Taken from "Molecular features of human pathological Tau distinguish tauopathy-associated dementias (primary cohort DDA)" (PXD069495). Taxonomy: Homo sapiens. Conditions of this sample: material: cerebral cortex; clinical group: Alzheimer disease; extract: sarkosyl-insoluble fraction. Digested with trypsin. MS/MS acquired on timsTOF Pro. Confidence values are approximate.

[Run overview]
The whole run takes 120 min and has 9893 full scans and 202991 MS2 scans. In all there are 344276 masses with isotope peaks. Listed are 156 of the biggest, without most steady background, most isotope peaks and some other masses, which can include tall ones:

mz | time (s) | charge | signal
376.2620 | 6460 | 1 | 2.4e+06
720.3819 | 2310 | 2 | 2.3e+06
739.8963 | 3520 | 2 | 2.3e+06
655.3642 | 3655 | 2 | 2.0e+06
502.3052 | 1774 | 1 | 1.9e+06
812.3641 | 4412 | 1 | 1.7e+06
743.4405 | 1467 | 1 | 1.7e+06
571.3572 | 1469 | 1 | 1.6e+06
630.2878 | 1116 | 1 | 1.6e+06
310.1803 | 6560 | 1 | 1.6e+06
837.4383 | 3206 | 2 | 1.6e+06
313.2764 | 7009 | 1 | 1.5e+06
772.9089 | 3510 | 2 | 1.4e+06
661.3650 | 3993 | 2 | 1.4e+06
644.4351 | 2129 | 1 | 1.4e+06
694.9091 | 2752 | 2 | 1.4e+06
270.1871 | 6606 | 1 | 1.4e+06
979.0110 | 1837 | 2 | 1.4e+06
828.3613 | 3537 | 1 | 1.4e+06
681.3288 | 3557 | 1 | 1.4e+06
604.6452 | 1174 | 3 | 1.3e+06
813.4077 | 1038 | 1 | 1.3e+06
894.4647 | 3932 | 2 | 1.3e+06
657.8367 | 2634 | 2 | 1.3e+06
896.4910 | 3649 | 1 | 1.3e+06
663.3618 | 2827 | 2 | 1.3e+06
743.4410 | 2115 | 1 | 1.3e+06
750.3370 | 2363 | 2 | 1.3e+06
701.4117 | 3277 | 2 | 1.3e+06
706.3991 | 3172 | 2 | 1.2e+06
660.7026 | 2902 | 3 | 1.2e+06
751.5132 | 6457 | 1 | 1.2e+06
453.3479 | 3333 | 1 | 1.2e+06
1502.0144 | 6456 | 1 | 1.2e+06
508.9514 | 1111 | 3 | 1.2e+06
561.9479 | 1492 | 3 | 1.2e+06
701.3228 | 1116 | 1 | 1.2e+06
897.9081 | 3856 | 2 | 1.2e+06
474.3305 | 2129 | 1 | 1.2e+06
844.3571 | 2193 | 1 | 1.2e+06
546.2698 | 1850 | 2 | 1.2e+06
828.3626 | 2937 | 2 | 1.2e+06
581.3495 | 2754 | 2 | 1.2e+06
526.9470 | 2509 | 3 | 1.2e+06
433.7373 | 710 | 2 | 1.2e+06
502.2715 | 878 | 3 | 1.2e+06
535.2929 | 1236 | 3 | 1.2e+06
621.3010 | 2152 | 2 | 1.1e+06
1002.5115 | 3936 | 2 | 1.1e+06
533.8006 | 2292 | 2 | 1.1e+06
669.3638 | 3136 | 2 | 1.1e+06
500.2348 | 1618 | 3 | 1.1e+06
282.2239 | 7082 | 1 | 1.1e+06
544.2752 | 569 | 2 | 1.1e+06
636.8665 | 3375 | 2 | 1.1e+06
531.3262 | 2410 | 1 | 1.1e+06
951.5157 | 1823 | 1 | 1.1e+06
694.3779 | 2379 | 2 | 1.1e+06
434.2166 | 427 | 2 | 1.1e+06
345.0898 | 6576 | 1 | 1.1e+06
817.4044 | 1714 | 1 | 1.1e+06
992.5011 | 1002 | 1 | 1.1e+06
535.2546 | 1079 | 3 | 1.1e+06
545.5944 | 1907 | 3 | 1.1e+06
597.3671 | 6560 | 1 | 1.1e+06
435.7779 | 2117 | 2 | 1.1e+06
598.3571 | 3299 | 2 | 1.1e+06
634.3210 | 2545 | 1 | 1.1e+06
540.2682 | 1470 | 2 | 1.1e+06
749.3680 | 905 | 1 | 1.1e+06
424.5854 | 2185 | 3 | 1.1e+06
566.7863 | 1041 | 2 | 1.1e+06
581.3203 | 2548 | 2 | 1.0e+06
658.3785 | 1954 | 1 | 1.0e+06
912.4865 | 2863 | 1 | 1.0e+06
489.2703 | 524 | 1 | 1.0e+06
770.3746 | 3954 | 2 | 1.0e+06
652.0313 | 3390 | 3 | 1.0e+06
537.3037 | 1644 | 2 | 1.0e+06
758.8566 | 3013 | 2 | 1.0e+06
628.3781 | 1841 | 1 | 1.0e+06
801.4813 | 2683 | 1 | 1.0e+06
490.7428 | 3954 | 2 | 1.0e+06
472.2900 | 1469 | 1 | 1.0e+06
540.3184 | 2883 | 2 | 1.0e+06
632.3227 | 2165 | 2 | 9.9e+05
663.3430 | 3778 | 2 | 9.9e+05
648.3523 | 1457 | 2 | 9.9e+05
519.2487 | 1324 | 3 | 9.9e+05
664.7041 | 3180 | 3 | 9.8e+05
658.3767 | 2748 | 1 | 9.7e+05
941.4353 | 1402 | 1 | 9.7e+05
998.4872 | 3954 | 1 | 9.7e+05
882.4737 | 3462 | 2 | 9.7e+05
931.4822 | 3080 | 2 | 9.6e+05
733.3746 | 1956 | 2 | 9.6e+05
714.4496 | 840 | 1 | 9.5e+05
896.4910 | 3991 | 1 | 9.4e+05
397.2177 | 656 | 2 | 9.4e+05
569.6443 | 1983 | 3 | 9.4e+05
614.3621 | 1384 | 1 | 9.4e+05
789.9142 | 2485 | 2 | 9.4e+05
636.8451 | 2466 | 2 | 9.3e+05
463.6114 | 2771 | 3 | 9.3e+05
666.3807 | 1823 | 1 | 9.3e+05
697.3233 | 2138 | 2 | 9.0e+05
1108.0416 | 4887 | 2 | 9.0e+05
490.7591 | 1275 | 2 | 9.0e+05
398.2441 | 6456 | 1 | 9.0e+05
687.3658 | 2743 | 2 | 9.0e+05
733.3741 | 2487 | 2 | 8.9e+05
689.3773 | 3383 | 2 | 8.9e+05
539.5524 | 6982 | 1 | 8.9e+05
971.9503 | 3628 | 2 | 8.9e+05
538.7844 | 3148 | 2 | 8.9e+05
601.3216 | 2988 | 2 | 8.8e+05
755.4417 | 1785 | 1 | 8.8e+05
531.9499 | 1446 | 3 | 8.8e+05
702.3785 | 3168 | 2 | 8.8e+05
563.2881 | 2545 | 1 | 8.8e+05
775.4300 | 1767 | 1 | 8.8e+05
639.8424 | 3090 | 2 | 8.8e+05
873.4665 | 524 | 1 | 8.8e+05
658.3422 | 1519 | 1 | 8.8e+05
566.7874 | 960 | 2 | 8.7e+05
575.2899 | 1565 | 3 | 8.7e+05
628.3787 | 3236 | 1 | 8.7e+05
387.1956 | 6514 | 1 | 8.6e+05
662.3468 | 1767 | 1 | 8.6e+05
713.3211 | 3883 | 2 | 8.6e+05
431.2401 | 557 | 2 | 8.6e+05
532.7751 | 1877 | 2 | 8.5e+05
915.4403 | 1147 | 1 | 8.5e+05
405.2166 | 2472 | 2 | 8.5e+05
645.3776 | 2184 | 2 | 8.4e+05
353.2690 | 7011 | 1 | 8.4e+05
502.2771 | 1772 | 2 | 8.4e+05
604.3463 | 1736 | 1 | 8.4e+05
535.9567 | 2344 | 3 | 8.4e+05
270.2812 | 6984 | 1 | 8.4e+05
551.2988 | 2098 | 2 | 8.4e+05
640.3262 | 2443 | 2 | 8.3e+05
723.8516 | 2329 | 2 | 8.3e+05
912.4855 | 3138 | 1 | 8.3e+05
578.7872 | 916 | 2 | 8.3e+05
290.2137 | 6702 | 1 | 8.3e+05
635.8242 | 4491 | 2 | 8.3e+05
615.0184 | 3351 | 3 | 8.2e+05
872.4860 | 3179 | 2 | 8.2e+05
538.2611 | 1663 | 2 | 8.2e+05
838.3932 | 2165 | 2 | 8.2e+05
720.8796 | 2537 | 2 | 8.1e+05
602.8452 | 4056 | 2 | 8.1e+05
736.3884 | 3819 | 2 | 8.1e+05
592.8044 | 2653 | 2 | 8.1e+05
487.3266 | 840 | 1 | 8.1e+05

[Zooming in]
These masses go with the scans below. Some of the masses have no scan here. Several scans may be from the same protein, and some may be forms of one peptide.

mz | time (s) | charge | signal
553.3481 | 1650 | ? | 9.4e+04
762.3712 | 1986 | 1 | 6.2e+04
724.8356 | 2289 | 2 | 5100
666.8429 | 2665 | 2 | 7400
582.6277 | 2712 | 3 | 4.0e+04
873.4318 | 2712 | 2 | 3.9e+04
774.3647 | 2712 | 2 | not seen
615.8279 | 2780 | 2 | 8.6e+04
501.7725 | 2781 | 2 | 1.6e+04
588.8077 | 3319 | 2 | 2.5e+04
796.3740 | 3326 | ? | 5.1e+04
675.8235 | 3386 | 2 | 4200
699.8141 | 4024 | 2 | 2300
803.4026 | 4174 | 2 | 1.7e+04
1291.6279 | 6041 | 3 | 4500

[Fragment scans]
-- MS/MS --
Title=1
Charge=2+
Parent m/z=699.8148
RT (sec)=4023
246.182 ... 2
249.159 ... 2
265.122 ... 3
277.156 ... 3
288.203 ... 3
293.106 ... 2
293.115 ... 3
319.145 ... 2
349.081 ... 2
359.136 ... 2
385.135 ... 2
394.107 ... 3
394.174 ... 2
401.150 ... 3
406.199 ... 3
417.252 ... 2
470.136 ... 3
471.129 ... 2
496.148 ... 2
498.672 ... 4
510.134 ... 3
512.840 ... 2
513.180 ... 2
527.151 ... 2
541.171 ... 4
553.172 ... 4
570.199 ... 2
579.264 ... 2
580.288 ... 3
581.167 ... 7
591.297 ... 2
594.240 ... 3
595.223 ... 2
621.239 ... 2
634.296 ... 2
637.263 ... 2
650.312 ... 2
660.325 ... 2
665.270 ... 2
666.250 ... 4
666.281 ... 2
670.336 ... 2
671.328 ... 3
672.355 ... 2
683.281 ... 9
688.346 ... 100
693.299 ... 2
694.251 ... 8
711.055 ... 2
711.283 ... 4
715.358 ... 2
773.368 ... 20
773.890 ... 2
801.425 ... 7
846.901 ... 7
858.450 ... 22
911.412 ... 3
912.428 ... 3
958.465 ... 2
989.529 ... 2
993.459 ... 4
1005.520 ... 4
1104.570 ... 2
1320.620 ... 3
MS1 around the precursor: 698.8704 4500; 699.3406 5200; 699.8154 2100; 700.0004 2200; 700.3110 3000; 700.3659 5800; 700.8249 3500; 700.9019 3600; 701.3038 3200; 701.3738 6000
Fragment assignments:
y5+	688.346
y7+	858.450
a7+	683.281
b7-NH3+	694.251
y6+	801.425
b6-NH3+	581.167
b7+	711.283
y8+	1005.520
b5+	541.171
y10-NH3++	580.288
b4+	394.107
int. C(+47.98)GNF	470.136
int. PC(+71.04)E	401.150
y5-NH3+	671.328
y2+	288.203
y3+	417.252
y4+	591.297
a5+	513.180
y5-H2O+	670.336
Possible sequences:
* AC(+47.98)GNFGIPC(+71.04)ELR - 85%
From: Bifunctional phosphoribosylaminoimidazole carboxylase/phosphoribosylaminoimidazole succinocarboxamide synthetase (PAICS, P22234)

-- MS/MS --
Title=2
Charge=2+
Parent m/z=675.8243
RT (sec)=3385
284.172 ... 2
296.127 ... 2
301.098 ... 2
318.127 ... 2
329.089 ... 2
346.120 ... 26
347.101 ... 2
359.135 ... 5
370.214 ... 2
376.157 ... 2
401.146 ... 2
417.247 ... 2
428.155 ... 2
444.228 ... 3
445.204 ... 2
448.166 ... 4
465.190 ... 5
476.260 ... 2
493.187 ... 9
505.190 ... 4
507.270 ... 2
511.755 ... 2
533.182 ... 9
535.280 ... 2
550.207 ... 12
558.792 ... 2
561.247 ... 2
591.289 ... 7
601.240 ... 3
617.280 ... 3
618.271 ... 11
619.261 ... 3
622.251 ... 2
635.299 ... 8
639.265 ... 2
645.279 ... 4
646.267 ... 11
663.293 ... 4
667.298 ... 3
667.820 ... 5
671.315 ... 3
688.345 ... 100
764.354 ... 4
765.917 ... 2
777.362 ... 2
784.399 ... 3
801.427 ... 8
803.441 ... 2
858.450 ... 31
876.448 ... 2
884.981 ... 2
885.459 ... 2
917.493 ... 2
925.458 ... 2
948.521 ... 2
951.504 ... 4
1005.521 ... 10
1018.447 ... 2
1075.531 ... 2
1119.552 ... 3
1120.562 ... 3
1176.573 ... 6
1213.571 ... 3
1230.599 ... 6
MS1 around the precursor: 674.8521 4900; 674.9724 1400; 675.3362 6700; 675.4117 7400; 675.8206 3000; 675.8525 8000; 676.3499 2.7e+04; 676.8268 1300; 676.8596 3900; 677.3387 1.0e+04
Compared with scan 1, the neutral mass is about 47.98 Da lighter. Shared peaks include that scan's y3+, y4+, y5+, y6+, y7+ and y8+. Shifted by that mass: scan 1's b4+ to 346.120 (b3+ here), b5+ to 493.187 (b4+ here), b7+ to 663.293 (b6+ here).
Fragment assignments:
y5+	688.345
y7+	858.450
b3+	346.120
b5+	550.207
b6-NH3+	646.267
y8+	1005.521
b4+	493.187
b5-NH3+	533.182
a6+	635.299
y6+	801.427
y4+	591.289
y10+	1176.573
a4+	465.190
b6+	663.293
b6-H2O+	645.279
y9+ isotope	1120.562
precursor-NH3++	667.298
y9+	1119.552
y6-NH3+	784.399
y5-NH3+	671.315
a3+	318.127
b3-NH3+	329.089
y3+	417.247
int. PC(+71.04)E	401.146
Possible sequences:
* C(+71.04)GNFGIPC(+71.04)ELR - 99%
From: Bifunctional phosphoribosylaminoimidazole carboxylase/phosphoribosylaminoimidazole succinocarboxamide synthetase (PAICS, P22234)

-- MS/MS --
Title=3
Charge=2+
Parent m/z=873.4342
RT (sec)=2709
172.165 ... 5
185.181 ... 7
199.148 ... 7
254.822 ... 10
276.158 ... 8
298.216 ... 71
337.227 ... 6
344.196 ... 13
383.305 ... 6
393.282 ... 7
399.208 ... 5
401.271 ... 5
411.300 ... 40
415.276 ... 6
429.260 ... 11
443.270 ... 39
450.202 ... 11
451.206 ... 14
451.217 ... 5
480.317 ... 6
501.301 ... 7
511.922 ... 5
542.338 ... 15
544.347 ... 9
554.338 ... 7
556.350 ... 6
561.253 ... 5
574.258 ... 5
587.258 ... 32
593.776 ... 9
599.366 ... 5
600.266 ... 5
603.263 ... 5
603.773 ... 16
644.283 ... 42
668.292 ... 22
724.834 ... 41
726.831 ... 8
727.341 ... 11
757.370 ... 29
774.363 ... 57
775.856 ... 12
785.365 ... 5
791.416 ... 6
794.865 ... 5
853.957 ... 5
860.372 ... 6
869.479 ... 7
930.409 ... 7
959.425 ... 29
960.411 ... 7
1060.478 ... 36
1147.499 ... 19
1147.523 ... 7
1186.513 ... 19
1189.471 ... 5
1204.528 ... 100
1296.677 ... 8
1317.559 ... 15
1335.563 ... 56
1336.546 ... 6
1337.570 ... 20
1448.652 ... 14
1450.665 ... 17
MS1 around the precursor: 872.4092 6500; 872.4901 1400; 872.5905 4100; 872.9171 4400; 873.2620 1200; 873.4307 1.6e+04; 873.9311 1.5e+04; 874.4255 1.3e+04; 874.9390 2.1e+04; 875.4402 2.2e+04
Fragment assignments:
y11+	1204.528
b3+	298.216
y14++	774.363
y12+	1335.563
y5+	644.283
y13++	724.834
b4+	411.300
int. VVLM	443.270
y9+	1060.478
y4+	587.258
y8+	959.425
y6+	757.370
y12++	668.292
y11-H2O+	1186.513
y10+	1147.499
b5+	542.338
y12-H2O+	1317.559
y13+	1448.652
y3+	450.202
y2+	276.158
b13+	1296.677
b2+	199.148
b4-H2O+	393.282
a4+	383.305
y10++	574.258
b6+	599.366
Possible sequences:
* VVVLMGSTSDLGHC(+71.04)EK - 99%
From: Bifunctional phosphoribosylaminoimidazole carboxylase/phosphoribosylaminoimidazole succinocarboxamide synthetase (PAICS, P22234)

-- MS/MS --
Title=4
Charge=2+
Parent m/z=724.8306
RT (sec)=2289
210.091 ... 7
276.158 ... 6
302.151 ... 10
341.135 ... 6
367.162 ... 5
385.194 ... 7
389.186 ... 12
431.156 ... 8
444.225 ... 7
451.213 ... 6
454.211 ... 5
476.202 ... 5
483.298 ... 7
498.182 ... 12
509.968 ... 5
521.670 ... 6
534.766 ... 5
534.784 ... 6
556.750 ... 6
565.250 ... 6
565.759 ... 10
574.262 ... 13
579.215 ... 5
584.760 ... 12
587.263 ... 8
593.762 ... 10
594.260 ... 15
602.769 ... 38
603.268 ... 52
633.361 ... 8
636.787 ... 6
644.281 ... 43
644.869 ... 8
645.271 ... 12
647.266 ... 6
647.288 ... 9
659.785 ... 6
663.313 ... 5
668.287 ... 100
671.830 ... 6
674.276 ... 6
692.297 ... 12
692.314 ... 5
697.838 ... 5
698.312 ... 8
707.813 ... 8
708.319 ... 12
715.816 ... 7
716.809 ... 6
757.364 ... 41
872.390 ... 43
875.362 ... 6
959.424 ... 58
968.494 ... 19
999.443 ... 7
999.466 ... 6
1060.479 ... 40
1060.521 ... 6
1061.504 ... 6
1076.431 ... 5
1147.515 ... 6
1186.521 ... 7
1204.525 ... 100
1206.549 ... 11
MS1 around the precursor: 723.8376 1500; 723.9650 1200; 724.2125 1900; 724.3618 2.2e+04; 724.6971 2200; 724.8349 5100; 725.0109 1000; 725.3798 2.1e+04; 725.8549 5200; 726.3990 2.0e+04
Compared with scan 3, the neutral mass is about 297.21 Da lighter. Recurring here: scan 3's y5+, y6+, y8+, y9+, y10+, y10++, y11+ and y12++. Shifted by that mass: that scan's b6+ to 302.151 (b3+ here), b13+ to 999.466 (b10+ here).
Fragment assignments:
y11+	1204.525
y12++	668.287
y8+	959.424
y11++ isotope	603.268
y7+	872.390
y5+	644.281
y6+	757.364
y9+	1060.479
y11++	602.769
y11-NH3++	594.260
y10++	574.262
b4+	389.186
b7+	692.297
b3+	302.151
y11-H2O++	593.762
y4+	587.263
y11-H2O+	1186.521
precursor-H2O++	715.816
y10+	1147.515
y12-NH3++	659.785
b7-H2O+	674.276
y2+	276.158
b10+	999.466
y10-H2O++	565.250
Possible sequences:
* LMGSTSDLGHC(+71.04)EK - 99%
From: Bifunctional phosphoribosylaminoimidazole carboxylase/phosphoribosylaminoimidazole succinocarboxamide synthetase (PAICS, P22234)

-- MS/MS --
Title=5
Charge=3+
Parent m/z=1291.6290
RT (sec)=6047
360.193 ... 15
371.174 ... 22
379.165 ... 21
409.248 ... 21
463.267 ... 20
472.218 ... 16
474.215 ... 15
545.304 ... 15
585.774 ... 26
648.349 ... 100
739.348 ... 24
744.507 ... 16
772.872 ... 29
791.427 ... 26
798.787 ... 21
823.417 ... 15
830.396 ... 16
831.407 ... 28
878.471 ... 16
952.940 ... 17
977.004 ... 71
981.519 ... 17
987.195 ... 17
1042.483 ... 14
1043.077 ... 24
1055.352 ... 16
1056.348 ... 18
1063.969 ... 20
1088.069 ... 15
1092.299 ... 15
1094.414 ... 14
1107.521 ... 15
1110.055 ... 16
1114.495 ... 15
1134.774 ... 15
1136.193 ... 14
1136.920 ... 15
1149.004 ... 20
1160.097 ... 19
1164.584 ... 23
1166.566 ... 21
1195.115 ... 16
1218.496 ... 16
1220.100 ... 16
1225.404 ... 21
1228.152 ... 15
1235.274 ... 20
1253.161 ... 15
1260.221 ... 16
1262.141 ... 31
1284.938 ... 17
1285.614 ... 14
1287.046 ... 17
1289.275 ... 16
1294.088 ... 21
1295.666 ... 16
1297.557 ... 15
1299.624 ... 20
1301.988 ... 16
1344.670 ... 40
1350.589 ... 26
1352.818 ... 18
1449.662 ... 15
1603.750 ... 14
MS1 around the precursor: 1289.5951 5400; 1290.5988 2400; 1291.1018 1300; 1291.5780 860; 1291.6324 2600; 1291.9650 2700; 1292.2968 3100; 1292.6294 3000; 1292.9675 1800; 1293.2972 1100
Fragment assignments:
y5+	648.349
y17++	977.004
y22++	1262.141
y13++	772.872
b14+	1350.589
b8-H2O+	739.348
int. PPLT	409.248
y14++	823.417
int. YPV	360.193
y19++	1107.521
precursor-H2O+++	1285.614
Possible sequences:
* SN(+0.98)GLGPVMSGNTAYPVISC(+71.04)PPLTPDWGVQDVWSSLR - 50%
* SNGLGPVMSGN(+0.98)TAYPVISC(+71.04)PPLTPDWGVQDVWSSLR - 5%
From: Bifunctional phosphoribosylaminoimidazole carboxylase/phosphoribosylaminoimidazole succinocarboxamide synthetase (PAICS, P22234), if the peptide is right

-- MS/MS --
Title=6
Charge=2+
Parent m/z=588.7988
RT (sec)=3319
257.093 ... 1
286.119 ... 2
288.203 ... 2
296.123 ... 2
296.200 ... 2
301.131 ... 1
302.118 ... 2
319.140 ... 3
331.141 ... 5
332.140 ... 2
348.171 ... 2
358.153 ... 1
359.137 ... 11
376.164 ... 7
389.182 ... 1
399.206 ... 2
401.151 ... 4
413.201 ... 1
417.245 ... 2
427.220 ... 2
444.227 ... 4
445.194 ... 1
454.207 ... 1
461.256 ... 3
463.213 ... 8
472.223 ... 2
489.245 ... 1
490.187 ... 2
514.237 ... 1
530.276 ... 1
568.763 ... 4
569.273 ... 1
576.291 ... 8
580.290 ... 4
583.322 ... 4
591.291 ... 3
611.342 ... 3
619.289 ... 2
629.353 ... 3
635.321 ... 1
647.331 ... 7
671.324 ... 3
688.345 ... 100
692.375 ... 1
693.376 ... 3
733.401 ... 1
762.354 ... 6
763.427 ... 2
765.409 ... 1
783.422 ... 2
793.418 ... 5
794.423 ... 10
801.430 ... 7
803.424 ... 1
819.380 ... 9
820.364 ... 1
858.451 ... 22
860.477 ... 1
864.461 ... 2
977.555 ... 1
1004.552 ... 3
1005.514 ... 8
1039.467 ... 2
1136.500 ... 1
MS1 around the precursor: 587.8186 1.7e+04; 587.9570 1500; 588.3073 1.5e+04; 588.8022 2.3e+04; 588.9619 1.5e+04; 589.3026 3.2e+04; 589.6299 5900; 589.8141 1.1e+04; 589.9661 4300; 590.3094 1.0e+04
Compared with scan 2, the neutral mass is about 174.05 Da lighter. The peaks in common include scan 2's y3+, y4+, y5+, y6+, y7+ and y8+. Moved by the same mass: scan 2's b4+ to 319.140 (b3+ here), b5+ to 376.164 (b4+ here), b6+ to 489.245 (b5+ here).
Fragment assignments:
y5+	688.345
y7+	858.451
b4-NH3+	359.137
y8+	1005.514
b4+	376.164
y6+	801.430
int. PC(+71.04)E	401.151
y4+	591.291
b3+	319.140
y5-NH3+	671.324
b5-NH3+	472.223
y3+	417.245
y2+	288.203
y6-H2O+	783.422
b6-NH3+	569.273
b3-H2O+	301.131
int. IPC(+71.04)E	514.237
b4-H2O+	358.153
b5+	489.245
Possible sequences:
* GNFGIPC(+71.04)ELR - 99%
From: Bifunctional phosphoribosylaminoimidazole carboxylase/phosphoribosylaminoimidazole succinocarboxamide synthetase (PAICS, P22234)

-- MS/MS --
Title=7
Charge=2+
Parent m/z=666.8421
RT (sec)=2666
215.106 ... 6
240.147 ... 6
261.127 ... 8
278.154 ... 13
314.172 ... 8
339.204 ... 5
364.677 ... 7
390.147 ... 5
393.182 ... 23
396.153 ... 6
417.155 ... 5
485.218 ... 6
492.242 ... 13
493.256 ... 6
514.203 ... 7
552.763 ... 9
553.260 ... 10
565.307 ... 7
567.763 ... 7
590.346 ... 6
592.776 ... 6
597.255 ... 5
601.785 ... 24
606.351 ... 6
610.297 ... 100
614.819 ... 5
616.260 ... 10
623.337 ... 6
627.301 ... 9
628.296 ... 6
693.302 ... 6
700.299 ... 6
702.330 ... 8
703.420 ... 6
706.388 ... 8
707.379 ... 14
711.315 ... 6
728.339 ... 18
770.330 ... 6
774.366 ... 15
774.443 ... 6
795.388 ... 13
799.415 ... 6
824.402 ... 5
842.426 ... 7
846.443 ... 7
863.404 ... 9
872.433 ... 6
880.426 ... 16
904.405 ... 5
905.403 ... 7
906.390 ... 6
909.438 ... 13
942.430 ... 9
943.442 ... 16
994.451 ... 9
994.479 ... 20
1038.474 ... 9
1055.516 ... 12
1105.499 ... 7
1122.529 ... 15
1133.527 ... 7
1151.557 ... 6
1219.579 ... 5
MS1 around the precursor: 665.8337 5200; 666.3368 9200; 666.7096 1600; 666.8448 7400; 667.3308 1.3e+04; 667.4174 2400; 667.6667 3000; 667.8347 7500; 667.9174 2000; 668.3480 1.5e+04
Fragment assignments:
y10++	610.297
y10-NH3++	601.785
y3+	393.182
y8+	994.479
b6+	728.339
y7+	880.426
y9+	1122.529
y2+	278.154
y4+	492.242
b9+	1055.516
y9-NH3++	553.260
b5+	627.301
y7-NH3+	863.404
b9-NH3+	1038.474
y9-H2O++	552.763
y2-NH3+	261.127
y6+	706.388
y9-NH3+	1105.499
b6-NH3+	711.315
int. NC(+71.04)T	390.147
int. QNC(+71.04)	417.155
y10+	1219.579
b3+	339.204
b7-NH3+	824.402
Possible sequences:
* LPQNC(+71.04)TLVDMK - 99%
From: Bifunctional phosphoribosylaminoimidazole carboxylase/phosphoribosylaminoimidazole succinocarboxamide synthetase (PAICS, P22234)

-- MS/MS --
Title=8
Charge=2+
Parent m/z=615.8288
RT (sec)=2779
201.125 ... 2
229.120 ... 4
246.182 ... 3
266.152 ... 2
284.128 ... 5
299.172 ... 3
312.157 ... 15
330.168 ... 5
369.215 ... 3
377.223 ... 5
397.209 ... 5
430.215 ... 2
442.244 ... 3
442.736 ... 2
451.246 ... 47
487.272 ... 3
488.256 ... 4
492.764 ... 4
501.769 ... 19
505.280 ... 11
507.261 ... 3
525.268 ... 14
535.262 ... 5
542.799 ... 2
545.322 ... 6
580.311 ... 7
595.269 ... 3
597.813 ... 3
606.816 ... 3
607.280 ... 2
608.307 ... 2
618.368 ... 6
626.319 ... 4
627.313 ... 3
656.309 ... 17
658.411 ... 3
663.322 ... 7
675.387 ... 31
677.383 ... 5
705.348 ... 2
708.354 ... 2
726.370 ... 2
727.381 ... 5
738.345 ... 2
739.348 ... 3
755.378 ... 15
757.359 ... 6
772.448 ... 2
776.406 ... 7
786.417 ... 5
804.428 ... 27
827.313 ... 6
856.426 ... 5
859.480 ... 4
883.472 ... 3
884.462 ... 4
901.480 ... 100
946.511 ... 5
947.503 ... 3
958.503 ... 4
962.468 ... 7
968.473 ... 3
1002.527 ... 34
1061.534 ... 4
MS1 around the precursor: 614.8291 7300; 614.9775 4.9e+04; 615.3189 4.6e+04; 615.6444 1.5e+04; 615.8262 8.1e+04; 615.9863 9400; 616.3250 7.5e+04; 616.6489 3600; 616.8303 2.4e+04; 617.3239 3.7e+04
Fragment assignments:
y8+	901.480
y8++	451.246
y9+	1002.527
y6+	675.387
y7+	804.428
y9++	501.769
int. PEGLQM	656.309
b3-H2O+	312.157
int. PEGLQ	525.268
y4+	505.280
y5+	618.368
b3+	330.168
int. PEGL	397.209
y3+	377.223
y7-H2O+	786.417
y4-NH3+	488.256
y9-H2O++	492.764
b2+	229.120
y8-NH3+	884.462
precursor-H2O++	606.816
y8-H2O+	883.472
y8-H2O++	442.244
int. GLQ	299.172
b6-H2O+	595.269
y4-H2O+	487.272
y2+	246.182
b7+	726.370
b7-H2O+	708.354
a2+	201.125
int. GLQM	430.215
y8-NH3++	442.736
Possible sequences:
* EVTPEGLQMVK - 99%
From: Bifunctional phosphoribosylaminoimidazole carboxylase/phosphoribosylaminoimidazole succinocarboxamide synthetase (PAICS, P22234)

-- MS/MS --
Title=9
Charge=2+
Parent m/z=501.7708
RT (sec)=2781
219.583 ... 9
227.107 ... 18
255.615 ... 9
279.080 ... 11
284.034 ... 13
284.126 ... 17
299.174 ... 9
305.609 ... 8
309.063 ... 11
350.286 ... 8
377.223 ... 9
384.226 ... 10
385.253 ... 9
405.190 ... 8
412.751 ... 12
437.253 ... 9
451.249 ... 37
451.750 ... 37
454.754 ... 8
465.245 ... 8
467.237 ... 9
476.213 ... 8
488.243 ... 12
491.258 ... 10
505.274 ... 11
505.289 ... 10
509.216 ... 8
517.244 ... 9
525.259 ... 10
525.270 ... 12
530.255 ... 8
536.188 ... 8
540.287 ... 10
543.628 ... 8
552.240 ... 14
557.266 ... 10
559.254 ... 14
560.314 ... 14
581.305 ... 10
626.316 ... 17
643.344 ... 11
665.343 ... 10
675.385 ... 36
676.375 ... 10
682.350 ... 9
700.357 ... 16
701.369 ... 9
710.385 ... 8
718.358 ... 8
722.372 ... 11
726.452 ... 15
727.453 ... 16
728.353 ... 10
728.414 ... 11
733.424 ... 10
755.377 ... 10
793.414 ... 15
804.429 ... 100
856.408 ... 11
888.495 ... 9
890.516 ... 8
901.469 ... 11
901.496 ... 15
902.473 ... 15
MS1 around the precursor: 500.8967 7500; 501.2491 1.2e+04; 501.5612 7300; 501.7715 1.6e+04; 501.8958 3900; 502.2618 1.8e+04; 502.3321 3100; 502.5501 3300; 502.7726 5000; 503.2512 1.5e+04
Relative to scan 8, this peptide measures about 228.12 Da lighter. The two peak together, so the shorter may have broken off the longer in the ion source. Shared peaks include scan 8's y3+, y4+, y6+, y7+, y8+ and y8++.
Fragment assignments:
y7+	804.429
y8++ isotope	451.750
y8++	451.249
y6+	675.385
b6+	626.316
int. PEG	284.126
int. PEGLQ	525.270
b8+	856.408
y4+	505.274
y8+	901.469
y3+	377.223
Possible sequences:
* TPEGLQMVK - 99%
From: Bifunctional phosphoribosylaminoimidazole carboxylase/phosphoribosylaminoimidazole succinocarboxamide synthetase (PAICS, P22234)

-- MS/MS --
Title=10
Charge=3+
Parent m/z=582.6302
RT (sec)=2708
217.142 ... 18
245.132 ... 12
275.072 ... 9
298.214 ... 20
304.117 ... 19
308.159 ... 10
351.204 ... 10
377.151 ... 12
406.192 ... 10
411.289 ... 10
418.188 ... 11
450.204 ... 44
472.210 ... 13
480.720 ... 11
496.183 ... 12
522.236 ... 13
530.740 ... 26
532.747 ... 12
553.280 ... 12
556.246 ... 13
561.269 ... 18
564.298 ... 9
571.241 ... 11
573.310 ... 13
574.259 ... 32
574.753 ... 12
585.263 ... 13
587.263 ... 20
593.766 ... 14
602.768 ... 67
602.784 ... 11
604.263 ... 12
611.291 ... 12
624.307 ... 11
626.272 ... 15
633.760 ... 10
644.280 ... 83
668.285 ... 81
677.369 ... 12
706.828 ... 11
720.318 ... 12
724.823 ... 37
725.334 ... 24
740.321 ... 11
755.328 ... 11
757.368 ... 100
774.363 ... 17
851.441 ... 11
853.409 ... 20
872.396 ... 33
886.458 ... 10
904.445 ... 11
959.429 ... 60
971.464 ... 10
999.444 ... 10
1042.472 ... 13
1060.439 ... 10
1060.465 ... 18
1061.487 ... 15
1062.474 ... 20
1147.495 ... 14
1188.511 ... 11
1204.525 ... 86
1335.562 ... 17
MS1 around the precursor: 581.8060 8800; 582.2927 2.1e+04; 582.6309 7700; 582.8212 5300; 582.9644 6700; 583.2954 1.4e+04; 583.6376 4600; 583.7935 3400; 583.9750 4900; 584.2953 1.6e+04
Same neutral mass as scan 3, at another charge and at about the same time. Shared peaks include that scan's y9+, y10+, y10++, y11+, y12+, y12++, y13++ and y14++.
Fragment assignments:
y6+	757.368
y11+	1204.525
y5+	644.280
y12++	668.285
y11++	602.768
y8+	959.429
y3+	450.204
y13++	724.823
y7+	872.396
y10++	574.259
y9++	530.740
b3+	298.214
y4+	587.263
y9+	1060.465
y14++	774.363
y12+	1335.562
y5-H2O+	626.272
y11-H2O++	593.766
y10+	1147.495
y9-H2O+	1042.472
y9-NH3++	522.236
int. LM	245.132
int. MGST	377.151
b4+	411.289
Possible sequences:
* VVVLMGSTSDLGHC(+71.04)EK - 99%
From: Bifunctional phosphoribosylaminoimidazole carboxylase/phosphoribosylaminoimidazole succinocarboxamide synthetase (PAICS, P22234)

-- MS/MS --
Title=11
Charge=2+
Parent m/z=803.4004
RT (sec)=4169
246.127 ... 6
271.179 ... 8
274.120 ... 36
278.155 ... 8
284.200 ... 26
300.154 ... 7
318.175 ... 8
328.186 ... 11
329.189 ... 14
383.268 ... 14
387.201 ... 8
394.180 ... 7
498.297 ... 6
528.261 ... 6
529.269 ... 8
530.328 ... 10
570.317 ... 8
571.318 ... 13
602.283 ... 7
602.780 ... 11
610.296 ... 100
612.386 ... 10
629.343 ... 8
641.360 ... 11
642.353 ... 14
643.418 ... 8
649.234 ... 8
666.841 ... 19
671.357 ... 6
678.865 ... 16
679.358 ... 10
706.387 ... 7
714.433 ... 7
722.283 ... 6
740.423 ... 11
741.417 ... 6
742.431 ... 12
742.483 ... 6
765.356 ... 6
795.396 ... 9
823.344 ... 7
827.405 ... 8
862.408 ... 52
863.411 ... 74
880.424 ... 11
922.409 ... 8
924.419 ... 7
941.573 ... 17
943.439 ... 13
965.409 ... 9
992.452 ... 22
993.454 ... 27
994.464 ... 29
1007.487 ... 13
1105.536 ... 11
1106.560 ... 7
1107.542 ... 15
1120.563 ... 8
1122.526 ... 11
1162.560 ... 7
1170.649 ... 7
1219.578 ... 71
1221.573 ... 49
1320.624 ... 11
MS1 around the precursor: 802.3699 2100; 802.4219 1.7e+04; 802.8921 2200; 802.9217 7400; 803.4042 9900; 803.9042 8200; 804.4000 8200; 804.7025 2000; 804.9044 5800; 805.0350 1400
Relative to scan 7, the neutral mass is about 273.12 Da heavier. The peaks in common include that scan's y2+, y6+, y7+, y8+, y9+, y10+ and y10++.
Fragment assignments:
y10++	610.296
y7-NH3+	863.411
y10+	1219.578
y7-H2O+	862.408
b2+	274.120
y8+	994.464
y11++	666.841
y7+	880.424
int. LVD	328.186
y9+	1122.526
b3+	387.201
y2+	278.155
y6+	706.387
a2+	246.127
Possible sequences:
* SWLPQNC(+71.04)TLVDMK - 99%
From: Bifunctional phosphoribosylaminoimidazole carboxylase/phosphoribosylaminoimidazole succinocarboxamide synthetase (PAICS, P22234)

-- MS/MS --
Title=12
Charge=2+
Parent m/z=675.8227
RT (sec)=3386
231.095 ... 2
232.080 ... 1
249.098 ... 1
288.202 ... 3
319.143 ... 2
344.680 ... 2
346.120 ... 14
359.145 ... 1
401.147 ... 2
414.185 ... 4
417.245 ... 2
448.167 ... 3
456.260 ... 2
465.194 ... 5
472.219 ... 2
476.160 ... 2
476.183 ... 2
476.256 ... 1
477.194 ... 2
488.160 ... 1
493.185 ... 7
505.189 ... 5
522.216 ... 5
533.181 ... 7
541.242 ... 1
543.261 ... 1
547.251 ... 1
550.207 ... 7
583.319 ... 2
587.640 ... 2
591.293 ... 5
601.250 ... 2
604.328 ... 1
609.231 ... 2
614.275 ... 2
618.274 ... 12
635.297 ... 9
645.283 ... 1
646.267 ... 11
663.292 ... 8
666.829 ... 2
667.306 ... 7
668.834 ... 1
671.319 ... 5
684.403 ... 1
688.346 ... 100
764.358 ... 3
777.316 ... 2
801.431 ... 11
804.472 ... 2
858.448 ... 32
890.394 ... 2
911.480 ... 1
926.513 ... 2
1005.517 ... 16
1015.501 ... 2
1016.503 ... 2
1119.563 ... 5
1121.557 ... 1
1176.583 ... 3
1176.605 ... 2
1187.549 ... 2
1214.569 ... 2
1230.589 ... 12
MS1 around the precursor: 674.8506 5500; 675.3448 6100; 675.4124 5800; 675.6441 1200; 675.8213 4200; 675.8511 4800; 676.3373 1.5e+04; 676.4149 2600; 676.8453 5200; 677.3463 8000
The same precursor as scan 2 and at about the same time. The peaks in common include scan 2's y3+, y4+, y5+, y6+, y7+, y8+, y9+ and y10+.
Fragment assignments:
y5+	688.346
y7+	858.448
y8+	1005.517
b3+	346.120
y6+	801.431
b6-NH3+	646.267
a6+	635.297
b6+	663.292
b4+	493.185
b5-NH3+	533.181
b5+	550.207
precursor-NH3++	667.306
a4+	465.194
y9+	1119.563
y5-NH3+	671.319
a5+	522.216
y4+	591.293
y10+	1176.583
y2+	288.202
y3+	417.245
b4-NH3+	476.160
y5++	344.680
int. PC(+71.04)E	401.147
b6-H2O+	645.283
Possible sequences:
* C(+71.04)GNFGIPC(+71.04)ELR - 99%
From: Bifunctional phosphoribosylaminoimidazole carboxylase/phosphoribosylaminoimidazole succinocarboxamide synthetase (PAICS, P22234)

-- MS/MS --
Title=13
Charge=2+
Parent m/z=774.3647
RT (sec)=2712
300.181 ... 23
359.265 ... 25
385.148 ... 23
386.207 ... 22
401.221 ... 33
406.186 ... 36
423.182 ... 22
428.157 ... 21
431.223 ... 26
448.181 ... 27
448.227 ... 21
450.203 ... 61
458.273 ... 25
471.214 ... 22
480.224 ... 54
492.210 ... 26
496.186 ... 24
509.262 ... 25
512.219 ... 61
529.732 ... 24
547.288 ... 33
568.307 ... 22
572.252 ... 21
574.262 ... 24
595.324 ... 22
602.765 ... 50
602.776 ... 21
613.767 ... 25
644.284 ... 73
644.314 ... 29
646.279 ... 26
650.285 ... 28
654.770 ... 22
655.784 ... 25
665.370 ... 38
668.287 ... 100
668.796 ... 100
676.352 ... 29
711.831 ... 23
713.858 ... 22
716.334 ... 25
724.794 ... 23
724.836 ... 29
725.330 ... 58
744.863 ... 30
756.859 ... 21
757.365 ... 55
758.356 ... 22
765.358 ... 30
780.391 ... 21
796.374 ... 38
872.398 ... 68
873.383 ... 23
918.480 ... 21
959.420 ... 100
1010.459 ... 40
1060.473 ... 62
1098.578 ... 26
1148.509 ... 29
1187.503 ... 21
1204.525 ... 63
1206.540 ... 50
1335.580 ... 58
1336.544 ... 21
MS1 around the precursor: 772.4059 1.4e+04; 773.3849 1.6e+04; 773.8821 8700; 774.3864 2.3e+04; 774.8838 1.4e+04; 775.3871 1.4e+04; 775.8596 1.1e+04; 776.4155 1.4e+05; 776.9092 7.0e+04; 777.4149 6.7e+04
Relative to scan 4, the neutral mass is about 99.07 Da heavier. The peaks in common include scan 4's y6+, y7+, y8+, y9+, y10++, y11+, y11++ and y12++. Shifted by that mass: that scan's b3+ to 401.221 (b4+ here).
Fragment assignments:
y8+	959.420
y12++	668.287
y5+	644.284
y7+	872.398
y11+	1204.525
y9+	1060.473
y3+	450.203
y12+	1335.580
y6+	757.365
y8++	480.224
y11++	602.765
b4+	401.221
precursor-H2O++	765.358
y13++	724.836
y10++	574.262
y8-H2O++	471.214
y11-NH3+	1187.503
Possible sequences:
* VLMGSTSDLGHC(+71.04)EK - 99%
From: Bifunctional phosphoribosylaminoimidazole carboxylase/phosphoribosylaminoimidazole succinocarboxamide synthetase (PAICS, P22234)

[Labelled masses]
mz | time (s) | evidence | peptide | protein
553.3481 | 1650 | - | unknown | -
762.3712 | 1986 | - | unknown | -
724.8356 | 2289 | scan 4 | LMGSTSDLGHC(+71.04)EK | PAICS
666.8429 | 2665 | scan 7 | LPQNC(+71.04)TLVDMK | PAICS
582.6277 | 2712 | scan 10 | VVVLMGSTSDLGHC(+71.04)EK | PAICS
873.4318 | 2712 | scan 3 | VVVLMGSTSDLGHC(+71.04)EK | PAICS
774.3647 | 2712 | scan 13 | VLMGSTSDLGHC(+71.04)EK | PAICS
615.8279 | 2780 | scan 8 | EVTPEGLQMVK | PAICS
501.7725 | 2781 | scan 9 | TPEGLQMVK | PAICS
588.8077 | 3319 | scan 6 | GNFGIPC(+71.04)ELR | PAICS
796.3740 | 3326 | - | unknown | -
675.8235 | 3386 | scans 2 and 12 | C(+71.04)GNFGIPC(+71.04)ELR | PAICS
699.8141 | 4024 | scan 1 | AC(+47.98)GNFGIPC(+71.04)ELR | PAICS
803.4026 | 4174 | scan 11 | SWLPQNC(+71.04)TLVDMK | PAICS
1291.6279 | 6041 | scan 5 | SN(+0.98)GLGPVMSGNTAYPVISC(+71.04)PPLTPDWGVQDVWSSLR (uncertain) | PAICS, if the peptide is right

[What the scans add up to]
- Scans 1, 2, 3, 4, 6, 7, 8, 9, 10, 11, 12 and 13: 10 peptides of Bifunctional phosphoribosylaminoimidazole carboxylase/phosphoribosylaminoimidazole succinocarboxamide synthetase (PAICS, P22234). These scans cover residues 179-191, 236-246, 268-283 and 287-298 of its 425 residues. Scan 5 may belong here too.